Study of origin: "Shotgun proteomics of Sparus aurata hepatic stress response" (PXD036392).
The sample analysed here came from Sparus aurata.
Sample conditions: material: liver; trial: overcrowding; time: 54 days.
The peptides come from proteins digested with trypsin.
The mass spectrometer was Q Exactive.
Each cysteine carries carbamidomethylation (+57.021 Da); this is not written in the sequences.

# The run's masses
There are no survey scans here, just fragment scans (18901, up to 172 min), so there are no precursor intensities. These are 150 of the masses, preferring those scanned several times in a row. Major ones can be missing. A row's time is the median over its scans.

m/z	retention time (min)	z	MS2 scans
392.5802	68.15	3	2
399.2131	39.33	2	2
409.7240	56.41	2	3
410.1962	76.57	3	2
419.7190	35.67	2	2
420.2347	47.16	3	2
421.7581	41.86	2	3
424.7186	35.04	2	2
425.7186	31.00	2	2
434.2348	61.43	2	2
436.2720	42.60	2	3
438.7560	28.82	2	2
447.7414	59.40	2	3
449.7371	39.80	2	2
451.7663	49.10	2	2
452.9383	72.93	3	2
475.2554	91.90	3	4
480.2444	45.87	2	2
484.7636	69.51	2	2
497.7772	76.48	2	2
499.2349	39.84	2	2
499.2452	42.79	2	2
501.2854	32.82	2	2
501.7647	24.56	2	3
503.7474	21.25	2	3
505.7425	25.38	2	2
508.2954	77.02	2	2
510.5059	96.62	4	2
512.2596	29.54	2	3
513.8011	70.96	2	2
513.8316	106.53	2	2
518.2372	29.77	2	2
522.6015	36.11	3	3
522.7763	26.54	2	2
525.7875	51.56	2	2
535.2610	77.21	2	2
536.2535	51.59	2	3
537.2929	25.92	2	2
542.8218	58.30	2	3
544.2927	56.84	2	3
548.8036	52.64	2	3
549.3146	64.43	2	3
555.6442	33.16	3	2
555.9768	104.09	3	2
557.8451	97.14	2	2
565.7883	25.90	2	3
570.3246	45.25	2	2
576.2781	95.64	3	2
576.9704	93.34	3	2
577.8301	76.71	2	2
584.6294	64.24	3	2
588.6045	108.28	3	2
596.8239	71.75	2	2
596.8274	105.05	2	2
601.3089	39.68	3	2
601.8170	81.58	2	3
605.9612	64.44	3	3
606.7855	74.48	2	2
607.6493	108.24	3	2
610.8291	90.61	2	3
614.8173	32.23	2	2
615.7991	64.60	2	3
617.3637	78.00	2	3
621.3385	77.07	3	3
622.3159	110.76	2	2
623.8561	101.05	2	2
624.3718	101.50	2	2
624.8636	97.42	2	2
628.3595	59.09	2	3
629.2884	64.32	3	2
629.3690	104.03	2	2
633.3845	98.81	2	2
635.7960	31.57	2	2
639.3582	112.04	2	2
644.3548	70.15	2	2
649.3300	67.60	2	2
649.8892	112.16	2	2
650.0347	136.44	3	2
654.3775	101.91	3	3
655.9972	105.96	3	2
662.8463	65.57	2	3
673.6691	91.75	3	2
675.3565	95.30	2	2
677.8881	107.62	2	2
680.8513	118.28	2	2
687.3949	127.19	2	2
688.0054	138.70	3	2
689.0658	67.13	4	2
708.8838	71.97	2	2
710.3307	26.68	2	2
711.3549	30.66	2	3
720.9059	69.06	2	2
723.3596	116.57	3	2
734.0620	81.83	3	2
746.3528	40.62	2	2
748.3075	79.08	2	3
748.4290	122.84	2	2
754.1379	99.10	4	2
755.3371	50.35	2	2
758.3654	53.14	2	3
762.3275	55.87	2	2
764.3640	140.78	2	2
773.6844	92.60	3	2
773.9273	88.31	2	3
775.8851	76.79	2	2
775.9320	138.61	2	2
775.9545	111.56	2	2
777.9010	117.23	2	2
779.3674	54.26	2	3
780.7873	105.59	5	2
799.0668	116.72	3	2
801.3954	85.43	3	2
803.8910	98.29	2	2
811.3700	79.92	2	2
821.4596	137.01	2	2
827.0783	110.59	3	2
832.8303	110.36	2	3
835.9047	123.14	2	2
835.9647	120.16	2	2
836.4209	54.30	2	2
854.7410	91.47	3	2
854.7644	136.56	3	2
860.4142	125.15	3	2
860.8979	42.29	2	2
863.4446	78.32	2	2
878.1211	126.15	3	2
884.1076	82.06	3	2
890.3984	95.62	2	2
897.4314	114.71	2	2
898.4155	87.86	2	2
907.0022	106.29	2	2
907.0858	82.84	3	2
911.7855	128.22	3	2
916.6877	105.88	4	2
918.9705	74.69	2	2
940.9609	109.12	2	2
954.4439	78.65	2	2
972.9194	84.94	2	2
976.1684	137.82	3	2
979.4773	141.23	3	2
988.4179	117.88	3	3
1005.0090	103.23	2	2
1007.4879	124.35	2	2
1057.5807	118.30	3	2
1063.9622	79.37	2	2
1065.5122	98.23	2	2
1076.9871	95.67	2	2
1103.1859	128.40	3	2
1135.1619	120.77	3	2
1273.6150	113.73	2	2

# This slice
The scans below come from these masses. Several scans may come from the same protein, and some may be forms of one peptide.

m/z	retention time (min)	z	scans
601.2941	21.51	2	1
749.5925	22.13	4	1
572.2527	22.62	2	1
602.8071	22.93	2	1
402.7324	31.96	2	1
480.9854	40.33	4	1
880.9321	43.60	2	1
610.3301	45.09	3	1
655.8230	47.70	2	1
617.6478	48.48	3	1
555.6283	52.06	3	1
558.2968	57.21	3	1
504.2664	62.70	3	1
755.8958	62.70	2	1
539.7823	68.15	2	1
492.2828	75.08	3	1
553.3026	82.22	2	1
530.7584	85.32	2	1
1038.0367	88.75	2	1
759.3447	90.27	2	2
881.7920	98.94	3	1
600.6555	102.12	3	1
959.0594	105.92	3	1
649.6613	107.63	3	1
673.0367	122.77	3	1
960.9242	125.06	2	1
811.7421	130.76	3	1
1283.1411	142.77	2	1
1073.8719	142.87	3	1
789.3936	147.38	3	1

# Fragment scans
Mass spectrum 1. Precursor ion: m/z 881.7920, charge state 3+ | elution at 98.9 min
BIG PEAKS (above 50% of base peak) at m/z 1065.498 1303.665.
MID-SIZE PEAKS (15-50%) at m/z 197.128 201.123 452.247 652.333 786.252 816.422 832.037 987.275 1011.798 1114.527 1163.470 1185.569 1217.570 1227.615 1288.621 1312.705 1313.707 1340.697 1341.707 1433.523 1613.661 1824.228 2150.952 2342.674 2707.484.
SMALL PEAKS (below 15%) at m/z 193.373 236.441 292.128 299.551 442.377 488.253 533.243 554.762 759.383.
Fragment annotation:
816.422,y8
1303.665,y12
652.333,y12^2+
1114.527,b10
1227.615,b11
1340.697,b12
1312.705,a12
488.253,internal-PVYQ
1313.707,a12 isotope
1341.707,b12 isotope
Best hit: LEQRPNSMTGLIPVYQADSSAPIR (confidence 0.60)

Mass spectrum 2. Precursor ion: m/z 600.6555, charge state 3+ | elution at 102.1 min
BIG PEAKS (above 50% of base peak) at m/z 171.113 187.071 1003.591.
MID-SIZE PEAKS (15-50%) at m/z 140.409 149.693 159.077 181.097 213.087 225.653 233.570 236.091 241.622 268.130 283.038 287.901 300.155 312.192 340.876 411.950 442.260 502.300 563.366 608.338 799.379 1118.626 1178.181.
Fragment annotation:
563.366,y4
1003.591,y8
502.300,y8^2+
1118.626,y9
608.338,y10^2+
187.071,b2
300.155,b3
159.077,a2
213.087,internal-PD
312.192,internal-IPT
Best hit: DAIPTSPDPTLEFLRK (confidence 0.90)

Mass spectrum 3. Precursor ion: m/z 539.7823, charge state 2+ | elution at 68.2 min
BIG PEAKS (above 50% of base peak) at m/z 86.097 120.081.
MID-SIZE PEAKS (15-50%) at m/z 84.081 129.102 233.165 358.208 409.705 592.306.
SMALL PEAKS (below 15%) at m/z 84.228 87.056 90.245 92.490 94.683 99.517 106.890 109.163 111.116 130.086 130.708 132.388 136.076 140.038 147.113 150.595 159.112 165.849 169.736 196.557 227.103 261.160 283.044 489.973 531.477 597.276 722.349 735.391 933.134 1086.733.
Fragment annotation:
147.113,y1
592.306,y5
409.705,y7^2+
261.160,b2
358.208,b3
129.102,y1-H2O
130.086,y1-NH3
233.165,a2
227.103,internal-PE
84.081,K-NH3 immonium
86.097,L/I immonium
87.056,N immonium
120.081,F immonium
Best hit: IFPESFPNK (confidence 0.99)

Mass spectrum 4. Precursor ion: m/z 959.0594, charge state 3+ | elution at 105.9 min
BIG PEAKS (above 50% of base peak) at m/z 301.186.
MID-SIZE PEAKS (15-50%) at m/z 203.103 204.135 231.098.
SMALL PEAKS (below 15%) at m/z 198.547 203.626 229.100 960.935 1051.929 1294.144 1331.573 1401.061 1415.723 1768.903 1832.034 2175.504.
Fragment annotation:
204.135,y2
301.186,y3
231.098,b2
203.103,a2
229.100,internal-PM
Best hit: TEEPMWGEEEDFSDHDYYNSIPGK (confidence 0.60)

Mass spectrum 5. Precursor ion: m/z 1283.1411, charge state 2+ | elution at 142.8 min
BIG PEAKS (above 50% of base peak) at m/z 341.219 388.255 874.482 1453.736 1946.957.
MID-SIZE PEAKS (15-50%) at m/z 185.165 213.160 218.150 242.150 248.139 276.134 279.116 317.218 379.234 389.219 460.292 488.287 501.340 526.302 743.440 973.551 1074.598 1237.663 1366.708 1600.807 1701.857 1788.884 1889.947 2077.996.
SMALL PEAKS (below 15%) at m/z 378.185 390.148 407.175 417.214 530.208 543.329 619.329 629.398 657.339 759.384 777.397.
Fragment annotation:
218.150,y2
317.218,y3
388.255,y4
501.340,y5
629.398,y6
743.440,y7
874.482,y8
973.551,y9
1074.598,y10
1237.663,y11
1366.708,y12
1453.736,y13
1600.807,y14
1701.857,y15
1788.884,y16
1889.947,y17
1946.957,y18
2077.996,y19
213.160,b2
341.219,b3
488.287,b4
619.329,b5
777.397,b7
759.384,b7-H2O
185.165,a2
460.292,a4
242.150,internal-LQ
248.139,internal-QF-CO
276.134,internal-QF
279.116,internal-FM
389.219,internal-LQF
407.175,internal-QFM
Best hit: VLQFMGTSTFSEYTVMNQIAVAK (confidence 0.99)

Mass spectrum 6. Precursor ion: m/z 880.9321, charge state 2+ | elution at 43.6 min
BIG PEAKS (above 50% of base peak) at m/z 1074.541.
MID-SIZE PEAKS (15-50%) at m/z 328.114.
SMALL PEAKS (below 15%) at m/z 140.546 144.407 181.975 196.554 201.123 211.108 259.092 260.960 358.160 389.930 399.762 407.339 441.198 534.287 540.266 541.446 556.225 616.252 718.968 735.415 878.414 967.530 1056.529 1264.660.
Fragment annotation:
534.287,y5
878.414,y8
1074.541,y10
358.160,b3
1056.529,y10-H2O
211.108,b2-H2O
556.225,b5-H2O
201.123,a2
259.092,internal-EE
Best hit: EVEESIPVTNESQTAK (confidence 0.90)

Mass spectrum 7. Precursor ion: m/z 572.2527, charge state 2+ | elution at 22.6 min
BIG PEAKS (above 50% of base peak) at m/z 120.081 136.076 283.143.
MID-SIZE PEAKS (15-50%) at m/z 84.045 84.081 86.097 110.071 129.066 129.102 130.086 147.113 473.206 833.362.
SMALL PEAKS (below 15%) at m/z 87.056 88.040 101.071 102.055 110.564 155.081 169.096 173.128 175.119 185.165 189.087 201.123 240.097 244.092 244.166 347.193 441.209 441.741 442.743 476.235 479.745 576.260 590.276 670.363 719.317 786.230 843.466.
Fragment annotation:
147.113,y1
347.193,y3
476.235,y4
590.276,y5
719.317,y6
833.362,y7
129.102,y1-H2O
130.086,y1-NH3
283.143,a2
244.092,internal-NE
84.045,E-H2O immonium
84.081,K-NH3 immonium
87.056,N immonium
102.055,E immonium
120.081,F immonium
136.076,Y immonium
Best hit: FYNENEAEK (confidence 0.99)

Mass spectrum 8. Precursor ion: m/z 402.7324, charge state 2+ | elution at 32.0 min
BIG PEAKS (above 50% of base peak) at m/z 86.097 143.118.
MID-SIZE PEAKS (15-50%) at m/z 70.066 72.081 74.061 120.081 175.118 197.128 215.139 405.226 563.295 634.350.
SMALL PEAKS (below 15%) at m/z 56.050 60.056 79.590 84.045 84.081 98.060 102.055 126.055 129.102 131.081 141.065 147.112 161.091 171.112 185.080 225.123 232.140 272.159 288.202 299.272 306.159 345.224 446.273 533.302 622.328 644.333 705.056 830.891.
Fragment annotation:
175.118,y1
232.140,y2
345.224,y3
446.273,y4
533.302,y5
634.350,y6
171.112,b2
272.159,b3
143.118,a2
197.128,internal-LT-H2O
215.139,internal-LT
74.061,T immonium
86.097,L/I immonium
Best hit: GLTSTLGR (confidence 0.90) or ITGSTLGR (confidence 0.05)

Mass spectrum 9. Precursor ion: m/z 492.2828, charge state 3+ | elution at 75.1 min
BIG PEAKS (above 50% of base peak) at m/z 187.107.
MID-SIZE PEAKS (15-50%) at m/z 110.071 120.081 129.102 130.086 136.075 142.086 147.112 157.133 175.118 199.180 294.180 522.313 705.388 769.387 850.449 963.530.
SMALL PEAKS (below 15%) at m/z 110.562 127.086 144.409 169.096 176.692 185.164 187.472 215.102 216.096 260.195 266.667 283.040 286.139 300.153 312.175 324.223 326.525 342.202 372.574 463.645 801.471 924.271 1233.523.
Fragment annotation:
175.118,y1
312.175,y2
522.313,y4
850.449,y7
963.530,y8
342.202,b3
199.180,a2
286.139,internal-DAV
300.153,internal-LDA
110.071,H immonium
Best hit: ILDAVIAQEPLHR (confidence 0.80)

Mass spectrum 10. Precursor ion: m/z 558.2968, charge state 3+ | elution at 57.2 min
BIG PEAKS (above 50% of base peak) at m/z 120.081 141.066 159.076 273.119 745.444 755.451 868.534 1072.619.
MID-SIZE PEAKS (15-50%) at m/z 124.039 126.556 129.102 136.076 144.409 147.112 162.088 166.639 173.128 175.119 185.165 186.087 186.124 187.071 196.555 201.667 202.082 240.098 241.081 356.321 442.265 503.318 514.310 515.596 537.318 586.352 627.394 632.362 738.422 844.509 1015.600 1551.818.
Fragment annotation:
147.112,y1
514.310,y4
627.394,y5
755.451,y6
868.534,y7
1015.600,y8
1072.619,y9
586.352,y10^2+
187.071,b2
129.102,y1-H2O
738.422,y6-NH3
159.076,a2
273.119,a3
202.082,internal-NS
120.081,F immonium
Best hit: GENSNVGFIQLNRPK (confidence 0.99)
Probable second peptide in the scan: SGQVLEVIGSK, 2+, precursor 558.82. Ions: y5 503.318, y6 632.362, y7 745.444, y8 844.509

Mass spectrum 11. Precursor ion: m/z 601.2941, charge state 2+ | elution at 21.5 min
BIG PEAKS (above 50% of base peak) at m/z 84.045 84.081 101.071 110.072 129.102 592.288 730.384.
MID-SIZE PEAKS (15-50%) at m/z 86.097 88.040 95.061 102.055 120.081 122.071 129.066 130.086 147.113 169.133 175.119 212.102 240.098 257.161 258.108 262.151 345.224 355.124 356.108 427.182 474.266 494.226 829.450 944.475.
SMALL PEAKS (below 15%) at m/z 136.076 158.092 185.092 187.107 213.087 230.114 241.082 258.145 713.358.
Fragment annotation:
175.119,y1
345.224,y3
474.266,y4
730.384,y6
829.450,y7
944.475,y8
258.108,b2
158.092,y1-NH3
257.161,y2-NH3
713.358,y6-NH3
240.098,b2-H2O
241.082,b2-NH3
355.124,b3-H2O
356.108,b3-NH3
101.071,a1
230.114,a2
592.288,precursor-H2O^2+
84.045,E-H2O immonium
88.040,D immonium
102.055,E immonium
Best hit: QEDVQQEAVR (confidence 0.99)

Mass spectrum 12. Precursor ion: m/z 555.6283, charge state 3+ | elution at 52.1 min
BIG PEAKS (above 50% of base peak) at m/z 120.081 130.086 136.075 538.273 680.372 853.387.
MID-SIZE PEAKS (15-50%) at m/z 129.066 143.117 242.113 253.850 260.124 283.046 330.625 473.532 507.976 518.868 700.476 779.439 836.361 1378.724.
Fragment annotation:
538.273,y4
853.387,y7
260.124,b3
836.361,y7-NH3
242.113,b3-H2O
Best hit: TTGLVGLAVSNNPHER (confidence 0.60)

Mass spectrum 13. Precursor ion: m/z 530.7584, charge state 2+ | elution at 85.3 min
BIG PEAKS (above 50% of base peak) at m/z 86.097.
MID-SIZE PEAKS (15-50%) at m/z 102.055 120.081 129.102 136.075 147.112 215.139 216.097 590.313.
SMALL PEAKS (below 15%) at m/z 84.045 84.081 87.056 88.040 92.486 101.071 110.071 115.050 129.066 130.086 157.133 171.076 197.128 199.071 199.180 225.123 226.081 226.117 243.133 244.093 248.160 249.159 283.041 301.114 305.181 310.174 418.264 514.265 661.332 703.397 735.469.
Fragment annotation:
147.112,y1
310.174,y2
514.265,y4
661.332,y5
244.093,b2
301.114,b3
129.102,y1-H2O
130.086,y1-NH3
226.081,b2-H2O
87.056,a1
216.097,a2
84.045,E-H2O immonium
84.081,K-NH3 immonium
102.055,E immonium
120.081,F immonium
136.075,Y immonium
Best hit: NEGVFGFYK (confidence 0.99)
Probable second peptide in the scan: EILLGDLGTK, 2+, precursor 529.81. Ions: b2 243.133, y2 248.160, y3 305.181, y4 418.264, y6 590.313, y7 703.397

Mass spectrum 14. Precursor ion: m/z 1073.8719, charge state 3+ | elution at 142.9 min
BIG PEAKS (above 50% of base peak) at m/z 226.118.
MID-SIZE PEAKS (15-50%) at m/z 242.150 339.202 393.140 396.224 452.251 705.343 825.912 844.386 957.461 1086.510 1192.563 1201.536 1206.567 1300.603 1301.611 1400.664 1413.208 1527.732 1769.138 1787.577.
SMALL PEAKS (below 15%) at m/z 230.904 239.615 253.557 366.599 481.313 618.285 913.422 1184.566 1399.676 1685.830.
Fragment annotation:
452.251,y4
844.386,y7
957.461,y8
1086.510,y9
1201.536,y10
1300.603,y11
1399.676,y12
1527.732,y13
396.224,b4
242.150,internal-LGA
339.202,internal-LPQ
393.140,internal-YND
1301.611,y11 isotope
Best hit: GLPQLGTLGAGNHYAEIQVVDEIYNDYAAK (confidence 0.90)

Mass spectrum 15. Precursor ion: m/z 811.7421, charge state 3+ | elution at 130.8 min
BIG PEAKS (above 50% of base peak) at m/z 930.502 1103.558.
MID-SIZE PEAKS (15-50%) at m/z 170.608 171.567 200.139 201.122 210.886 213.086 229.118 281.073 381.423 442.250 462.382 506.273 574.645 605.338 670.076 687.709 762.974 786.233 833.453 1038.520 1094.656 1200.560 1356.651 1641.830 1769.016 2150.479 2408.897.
Fragment annotation:
506.273,y4
605.338,y5
833.453,y7
930.502,y8
1038.520,y18^2+
229.118,b2
1200.560,b10
1356.651,b12
201.122,a2
Best hit: VEEMLSRPEEVGFPDLVTVMR (confidence 0.90)

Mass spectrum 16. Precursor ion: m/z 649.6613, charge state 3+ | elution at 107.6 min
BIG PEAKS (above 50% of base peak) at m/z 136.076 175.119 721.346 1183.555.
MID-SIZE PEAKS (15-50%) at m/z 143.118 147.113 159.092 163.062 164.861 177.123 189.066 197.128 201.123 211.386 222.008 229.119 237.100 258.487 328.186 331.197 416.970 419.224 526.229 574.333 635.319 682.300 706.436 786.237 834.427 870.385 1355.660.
Fragment annotation:
147.113,y1
419.224,y4
721.346,y7
834.427,y8
229.119,b2
328.186,b3
201.123,a2
Best hit: LDVLQQTADEISSQTGNK (confidence 0.90)

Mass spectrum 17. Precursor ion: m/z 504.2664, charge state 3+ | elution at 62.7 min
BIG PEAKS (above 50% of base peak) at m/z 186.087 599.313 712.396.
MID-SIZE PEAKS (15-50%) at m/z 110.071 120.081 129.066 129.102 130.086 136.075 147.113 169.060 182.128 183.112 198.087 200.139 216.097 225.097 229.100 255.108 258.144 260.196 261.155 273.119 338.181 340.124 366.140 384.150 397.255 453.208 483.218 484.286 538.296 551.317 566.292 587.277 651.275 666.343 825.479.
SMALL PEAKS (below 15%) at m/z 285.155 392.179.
Fragment annotation:
147.113,y1
260.196,y2
397.255,y3
484.286,y4
599.313,y5
712.396,y6
825.479,y7
129.102,y1-H2O
130.086,y1-NH3
169.060,b2-H2O
384.150,b4-H2O
483.218,b5-H2O
186.087,internal-GQ
198.087,internal-SQ-H2O
216.097,internal-SQ
225.097,internal-SH
255.108,internal-GSQ-H2O
273.119,internal-GSQ
285.155,internal-QVG
338.181,internal-SHI
340.124,internal-DSH
453.208,internal-IDSH
110.071,H immonium
Best hit: EGSQVGQLIDSHIK (confidence 0.99)

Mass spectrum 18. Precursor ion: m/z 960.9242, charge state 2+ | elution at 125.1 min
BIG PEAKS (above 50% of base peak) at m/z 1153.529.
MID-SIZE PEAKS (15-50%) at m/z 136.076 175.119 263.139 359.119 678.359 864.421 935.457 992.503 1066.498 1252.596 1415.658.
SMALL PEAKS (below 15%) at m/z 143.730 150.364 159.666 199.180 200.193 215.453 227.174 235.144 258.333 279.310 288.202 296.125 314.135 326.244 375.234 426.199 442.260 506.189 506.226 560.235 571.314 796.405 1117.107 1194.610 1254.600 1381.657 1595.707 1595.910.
Fragment annotation:
175.119,y1
288.202,y2
678.359,y5
864.421,y7
935.457,y8
1066.498,y9
1153.529,y10
1252.596,y11
1415.658,y12
506.189,b5
235.144,internal-YV-CO
263.139,internal-YV
359.119,internal-DGGE
136.076,Y immonium
Best hit: FDGGEYVSMAGEFNELR (confidence 0.99)

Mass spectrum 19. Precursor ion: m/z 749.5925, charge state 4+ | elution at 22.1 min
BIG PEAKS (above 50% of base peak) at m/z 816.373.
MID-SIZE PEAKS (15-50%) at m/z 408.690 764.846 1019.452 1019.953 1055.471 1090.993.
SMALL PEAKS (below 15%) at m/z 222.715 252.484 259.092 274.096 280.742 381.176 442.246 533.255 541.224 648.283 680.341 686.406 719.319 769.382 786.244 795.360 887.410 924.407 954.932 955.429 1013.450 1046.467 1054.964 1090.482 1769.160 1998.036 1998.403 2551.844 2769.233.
Fragment annotation:
533.255,y4
648.283,y5
719.319,y6
816.373,y7
408.690,y7^2+
887.410,y8
769.382,b8
1013.450,b10
764.846,b14^2+
954.932,b18^2+
1019.452,b19^2+
1054.964,b20^2+
1090.482,b21^2+
680.341,b7-H2O
1046.467,b20-NH3^2+
259.092,internal-EE
381.176,internal-PPGE
541.224,internal-PADQE
955.429,b18^2+ isotope
1019.953,b19^2+ isotope
1055.471,b20^2+ isotope
1090.993,b21^2+ isotope
Best hit: KPEQTGGAEDTEERPPGEEAAPADQEEK (confidence 0.90)

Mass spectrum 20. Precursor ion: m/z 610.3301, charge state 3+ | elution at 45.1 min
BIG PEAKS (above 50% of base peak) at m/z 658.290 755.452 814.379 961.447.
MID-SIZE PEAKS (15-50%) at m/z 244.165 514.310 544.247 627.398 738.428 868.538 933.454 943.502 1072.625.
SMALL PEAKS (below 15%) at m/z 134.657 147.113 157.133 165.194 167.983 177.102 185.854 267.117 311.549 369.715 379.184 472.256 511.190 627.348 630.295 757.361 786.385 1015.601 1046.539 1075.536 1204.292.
Relative to scan 10, this peptide measures about 156.10 Da heavier. Shared peaks include scan 10's y1, y4, y5, y6, y7, y8 and y9.
Fragment annotation:
147.113,y1
244.165,y2
514.310,y4
627.398,y5
755.452,y6
868.538,y7
1015.601,y8
1072.625,y9
544.247,b5
658.290,b6
757.361,b7
379.184,b7^2+
814.379,b8
961.447,b9
738.428,y6-NH3
369.715,y6-NH3^2+
630.295,a6
786.385,a8
933.454,a9
Best hit: RGENSNVGFIQLNRPK (confidence 0.99)

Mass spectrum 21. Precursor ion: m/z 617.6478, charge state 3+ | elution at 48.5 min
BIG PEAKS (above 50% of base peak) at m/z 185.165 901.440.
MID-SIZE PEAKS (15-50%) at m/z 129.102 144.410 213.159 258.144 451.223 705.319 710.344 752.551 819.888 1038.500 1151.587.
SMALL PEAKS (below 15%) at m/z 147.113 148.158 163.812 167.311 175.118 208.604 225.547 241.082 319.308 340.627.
Fragment annotation:
147.113,y1
705.319,y5
901.440,y7
451.223,y7^2+
1038.500,y8
1151.587,y9
819.888,y14^2+
213.159,b2
129.102,y1-H2O
258.144,y2-H2O
185.165,a2
Best hit: VLGTEEALHPVHYEEK (confidence 0.90)

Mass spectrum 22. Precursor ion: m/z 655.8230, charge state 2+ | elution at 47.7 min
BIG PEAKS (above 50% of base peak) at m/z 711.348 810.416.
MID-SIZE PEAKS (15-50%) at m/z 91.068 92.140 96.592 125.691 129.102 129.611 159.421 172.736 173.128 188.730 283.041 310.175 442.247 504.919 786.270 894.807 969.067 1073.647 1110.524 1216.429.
Fragment annotation:
310.175,y2
711.348,y5
810.416,y6
1110.524,y9
129.102,y1-H2O
173.128,a2
Best hit: VTDNAVCLQYK (confidence 0.90)

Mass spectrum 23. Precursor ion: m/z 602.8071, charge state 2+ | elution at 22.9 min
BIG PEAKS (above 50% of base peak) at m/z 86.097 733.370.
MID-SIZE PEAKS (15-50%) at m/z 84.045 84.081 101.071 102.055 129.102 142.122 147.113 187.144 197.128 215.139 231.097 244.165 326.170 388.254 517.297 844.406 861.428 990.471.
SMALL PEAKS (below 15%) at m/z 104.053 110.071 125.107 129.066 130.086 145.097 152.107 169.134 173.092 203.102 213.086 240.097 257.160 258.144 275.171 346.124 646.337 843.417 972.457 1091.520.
Fragment annotation:
147.113,y1
275.171,y2
388.254,y3
517.297,y4
646.337,y5
733.370,y6
861.428,y7
990.471,y8
1091.520,y9
215.139,b2
129.102,y1-H2O
130.086,y1-NH3
257.160,y2-H2O
258.144,y2-NH3
843.417,y7-H2O
844.406,y7-NH3
972.457,y8-H2O
197.128,b2-H2O
326.170,b3-H2O
187.144,a2
203.102,internal-TE-CO
213.086,internal-TE-H2O
231.097,internal-TE
346.124,internal-SEE
84.045,E-H2O immonium
84.081,K-NH3 immonium
86.097,L/I immonium
101.071,Q immonium
102.055,E immonium
Best hit: LTEQSEELQK (confidence 0.99)

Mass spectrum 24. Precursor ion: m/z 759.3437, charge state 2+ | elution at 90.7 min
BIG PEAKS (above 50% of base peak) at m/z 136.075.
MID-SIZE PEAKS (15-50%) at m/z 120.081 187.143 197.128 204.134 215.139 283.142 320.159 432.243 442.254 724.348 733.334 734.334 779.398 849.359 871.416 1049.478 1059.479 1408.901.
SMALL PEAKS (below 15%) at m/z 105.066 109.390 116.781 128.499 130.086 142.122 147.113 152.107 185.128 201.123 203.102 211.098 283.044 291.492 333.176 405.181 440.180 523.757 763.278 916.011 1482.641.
Fragment annotation:
147.113,y1
204.134,y2
333.176,y3
432.243,y4
724.348,y6
871.416,y7
1059.479,y9
215.139,b2
130.086,y1-NH3
197.128,b2-H2O
187.143,a2
440.180,internal-FYE
120.081,F immonium
136.075,Y immonium
Best hit: LTEDGMFYEVEGK (confidence 0.99)

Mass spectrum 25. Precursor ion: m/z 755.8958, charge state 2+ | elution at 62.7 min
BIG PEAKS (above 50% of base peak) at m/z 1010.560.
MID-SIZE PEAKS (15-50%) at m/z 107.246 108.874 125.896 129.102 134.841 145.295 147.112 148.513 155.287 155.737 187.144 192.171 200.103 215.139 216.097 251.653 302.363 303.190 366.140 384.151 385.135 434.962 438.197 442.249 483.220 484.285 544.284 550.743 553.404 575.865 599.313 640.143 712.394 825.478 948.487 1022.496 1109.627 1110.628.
The same neutral mass as scan 17, at another charge and at about the same time. The peaks in common include scan 17's y1, y4, y5, y6 and y7.
Fragment annotation:
147.112,y1
484.285,y4
599.313,y5
712.394,y6
825.478,y7
1010.560,y9
1109.627,y10
129.102,y1-H2O
384.151,b4-H2O
385.135,b4-NH3
483.220,b5-H2O
1110.628,y10 isotope
Best hit: EGSQVGQLIDSHIK (confidence 0.99)

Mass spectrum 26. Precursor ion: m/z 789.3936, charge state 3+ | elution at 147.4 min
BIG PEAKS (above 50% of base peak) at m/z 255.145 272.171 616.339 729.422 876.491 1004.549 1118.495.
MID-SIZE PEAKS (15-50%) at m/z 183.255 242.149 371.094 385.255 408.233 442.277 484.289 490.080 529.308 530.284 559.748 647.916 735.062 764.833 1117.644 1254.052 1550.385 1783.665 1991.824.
Fragment annotation:
272.171,y2
385.255,y3
442.277,y4
529.308,y5
616.339,y6
729.422,y7
876.491,y8
1004.549,y9
1117.644,y10
1118.495,b11
255.145,y2-NH3
242.149,internal-LQ
Best hit: VAMQDATAQMAMLQFISSGLPR (confidence 0.90)

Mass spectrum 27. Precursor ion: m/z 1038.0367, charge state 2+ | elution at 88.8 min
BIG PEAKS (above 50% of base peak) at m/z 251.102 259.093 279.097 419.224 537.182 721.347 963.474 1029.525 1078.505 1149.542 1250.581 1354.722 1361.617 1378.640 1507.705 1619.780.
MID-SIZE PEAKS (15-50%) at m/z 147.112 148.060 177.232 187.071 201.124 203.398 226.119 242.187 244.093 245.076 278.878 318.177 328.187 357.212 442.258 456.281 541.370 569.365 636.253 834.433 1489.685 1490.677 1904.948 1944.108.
Compared with scan 16, this peptide measures about 128.10 Da heavier. Shared peaks include that scan's y1, y4, y7 and y8. Shifted by that mass: scan 16's b2 to 357.212 (b3 here), b3 to 456.281 (b4 here).
Fragment annotation:
147.112,y1
318.177,y3
419.224,y4
721.347,y7
834.433,y8
963.474,y9
1078.505,y10
1149.542,y11
1250.581,y12
1378.640,y13
1619.780,y15
242.187,b2
357.212,b3
456.281,b4
569.365,b5
1354.722,b12
1361.617,y13-NH3
1489.685,y14-NH3
541.370,a5
1029.525,precursor-NH3^2+
187.071,internal-AD
201.124,internal-IS
245.076,internal-DE
328.187,internal-LDV
1490.677,y14-NH3 isotope
Best hit: KLDVLQQTADEISSQTGNK (confidence 0.99)

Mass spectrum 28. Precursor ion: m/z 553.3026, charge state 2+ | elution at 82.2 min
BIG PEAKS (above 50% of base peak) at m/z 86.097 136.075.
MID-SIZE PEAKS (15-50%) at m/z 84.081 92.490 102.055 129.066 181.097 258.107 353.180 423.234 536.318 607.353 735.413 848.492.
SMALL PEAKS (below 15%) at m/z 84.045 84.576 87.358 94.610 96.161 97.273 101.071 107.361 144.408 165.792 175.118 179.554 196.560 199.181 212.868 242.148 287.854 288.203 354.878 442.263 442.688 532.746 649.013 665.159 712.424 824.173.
Fragment annotation:
175.118,y1
423.234,y3
536.318,y4
607.353,y5
735.413,y6
848.492,y7
258.107,b2
353.180,b3-H2O
102.055,a1
242.148,internal-QL
84.045,E-H2O immonium
86.097,L/I immonium
101.071,Q immonium
Best hit: EQLQALFTR (confidence 0.99)

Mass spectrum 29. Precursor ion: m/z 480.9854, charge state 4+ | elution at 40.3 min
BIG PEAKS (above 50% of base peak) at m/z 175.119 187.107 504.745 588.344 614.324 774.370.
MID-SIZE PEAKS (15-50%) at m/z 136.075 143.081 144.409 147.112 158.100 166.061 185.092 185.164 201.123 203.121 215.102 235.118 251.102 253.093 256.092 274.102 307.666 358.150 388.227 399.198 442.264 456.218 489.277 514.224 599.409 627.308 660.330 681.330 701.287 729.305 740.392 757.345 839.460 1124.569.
Fragment annotation:
175.119,y1
660.330,y5
774.370,y6
456.218,y7^2+
504.745,y8^2+
757.345,y6-NH3
185.164,a2
358.150,internal-YGH
136.075,Y immonium
Best hit: IVYGHLDDPHNQEIDR (confidence 0.90)

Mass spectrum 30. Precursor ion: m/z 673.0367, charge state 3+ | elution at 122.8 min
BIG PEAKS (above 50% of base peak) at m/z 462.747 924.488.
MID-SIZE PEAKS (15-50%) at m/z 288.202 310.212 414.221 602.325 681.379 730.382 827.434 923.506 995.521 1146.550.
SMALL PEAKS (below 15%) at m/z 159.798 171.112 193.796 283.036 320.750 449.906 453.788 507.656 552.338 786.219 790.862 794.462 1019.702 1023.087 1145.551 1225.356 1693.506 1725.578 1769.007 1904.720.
Fragment annotation:
288.202,y2
602.325,y5
730.382,y6
827.434,y7
414.221,y7^2+
924.488,y8
462.747,y8^2+
995.521,y9
310.212,b3
552.338,b5
681.379,b6
794.462,b7
923.506,b8
171.112,internal-VA
Best hit: PLVIEEIEVAPPQANELR (confidence 0.99)

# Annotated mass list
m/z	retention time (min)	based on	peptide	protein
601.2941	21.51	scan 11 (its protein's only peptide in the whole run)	QEDVQQEAVR	ISCU (rests on one peptide)
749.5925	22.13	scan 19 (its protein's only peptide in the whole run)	KPEQTGGAEDTEERPPGEEAAPADQEEK	NEMF (rests on one peptide)
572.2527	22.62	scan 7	FYNENEAEK	USP11
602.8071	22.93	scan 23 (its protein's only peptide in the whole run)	LTEQSEELQK	Ig-like domain-containing protein (A0A671TNM7) (rests on one peptide)
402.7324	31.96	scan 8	GLTSTLGR	SLC25A21
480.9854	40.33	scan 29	IVYGHLDDPHNQEIDR	ACO2
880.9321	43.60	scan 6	EVEESIPVTNESQTAK	capza1b
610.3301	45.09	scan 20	RGENSNVGFIQLNRPK	ECH
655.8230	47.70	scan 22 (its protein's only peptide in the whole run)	VTDNAVCLQYK	SRP9 (rests on one peptide)
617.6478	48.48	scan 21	VLGTEEALHPVHYEEK	mao
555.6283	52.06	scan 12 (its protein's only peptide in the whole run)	TTGLVGLAVSNNPHER (uncertain)	NDUFA5, if the peptide is right (rests on one peptide)
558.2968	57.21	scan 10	GENSNVGFIQLNRPK	ECH
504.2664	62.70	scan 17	EGSQVGQLIDSHIK	CMPK1
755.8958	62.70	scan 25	EGSQVGQLIDSHIK	CMPK1
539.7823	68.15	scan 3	IFPESFPNK	HM13
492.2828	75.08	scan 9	ILDAVIAQEPLHR (uncertain)	EFTUD2, if the peptide is right
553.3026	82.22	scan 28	EQLQALFTR	Sulfurtransferase (A0A671WCE7)
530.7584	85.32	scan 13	NEGVFGFYK	SLC25A21
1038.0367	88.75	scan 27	KLDVLQQTADEISSQTGNK	DECR1
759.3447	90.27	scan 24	LTEDGMFYEVEGK	TPT1
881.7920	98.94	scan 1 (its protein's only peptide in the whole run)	LEQRPNSMTGLIPVYQADSSAPIR (uncertain)	SCRIB, if the peptide is right (rests on one peptide)
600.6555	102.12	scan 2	DAIPTSPDPTLEFLRK	SLC25A21
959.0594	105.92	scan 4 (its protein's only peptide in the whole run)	TEEPMWGEEEDFSDHDYYNSIPGK (uncertain)	shc2, if the peptide is right (rests on one peptide)
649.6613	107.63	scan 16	LDVLQQTADEISSQTGNK	DECR1
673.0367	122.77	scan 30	PLVIEEIEVAPPQANELR	Alcohol dehydrogenase 1 (A0A671WN04)
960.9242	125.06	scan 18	FDGGEYVSMAGEFNELR	DECR1
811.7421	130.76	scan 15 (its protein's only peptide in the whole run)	VEEMLSRPEEVGFPDLVTVMR	PPM1B (rests on one peptide)
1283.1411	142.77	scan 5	VLQFMGTSTFSEYTVMNQIAVAK	Alcohol dehydrogenase 1 (A0A671WN04)
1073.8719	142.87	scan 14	GLPQLGTLGAGNHYAEIQVVDEIYNDYAAK	RTCB
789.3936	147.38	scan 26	VAMQDATAQMAMLQFISSGLPR	ACO2

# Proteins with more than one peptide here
- Scans 2, 8 and 13: 3 peptides of Mitochondrial 2-oxodicarboxylate carrier (SLC25A21, A0A671Z0Z1). These scans cover residues 66-74, 171-178 and 195-210 of its 300 residues.
- Scans 5 and 30: 2 peptides of Alcohol dehydrogenase 1 (LOC115566466, A0A671WN04). These scans cover residues 21-38 and 139-161 of its 398 residues.
- Scans 10 and 20: 2 peptides of Enoyl-CoA hydratase, mitochondrial (ECH, M9P050). These scans cover residues 42-57 of its 291 residues.
- Scans 16, 18 and 27: 3 peptides of 2,4-dienoyl-CoA reductase [(3E)-enoyl-CoA-producing], mitochondrial (DECR1, A0A671UXB6). These scans cover residues 85-103 and 292-308 of its 328 residues.
- Scans 26 and 29: 2 peptides of Aconitate hydratase, mitochondrial (ACO2, A0A671U1I2). These scans cover residues 71-86 and 98-119 of its 782 residues.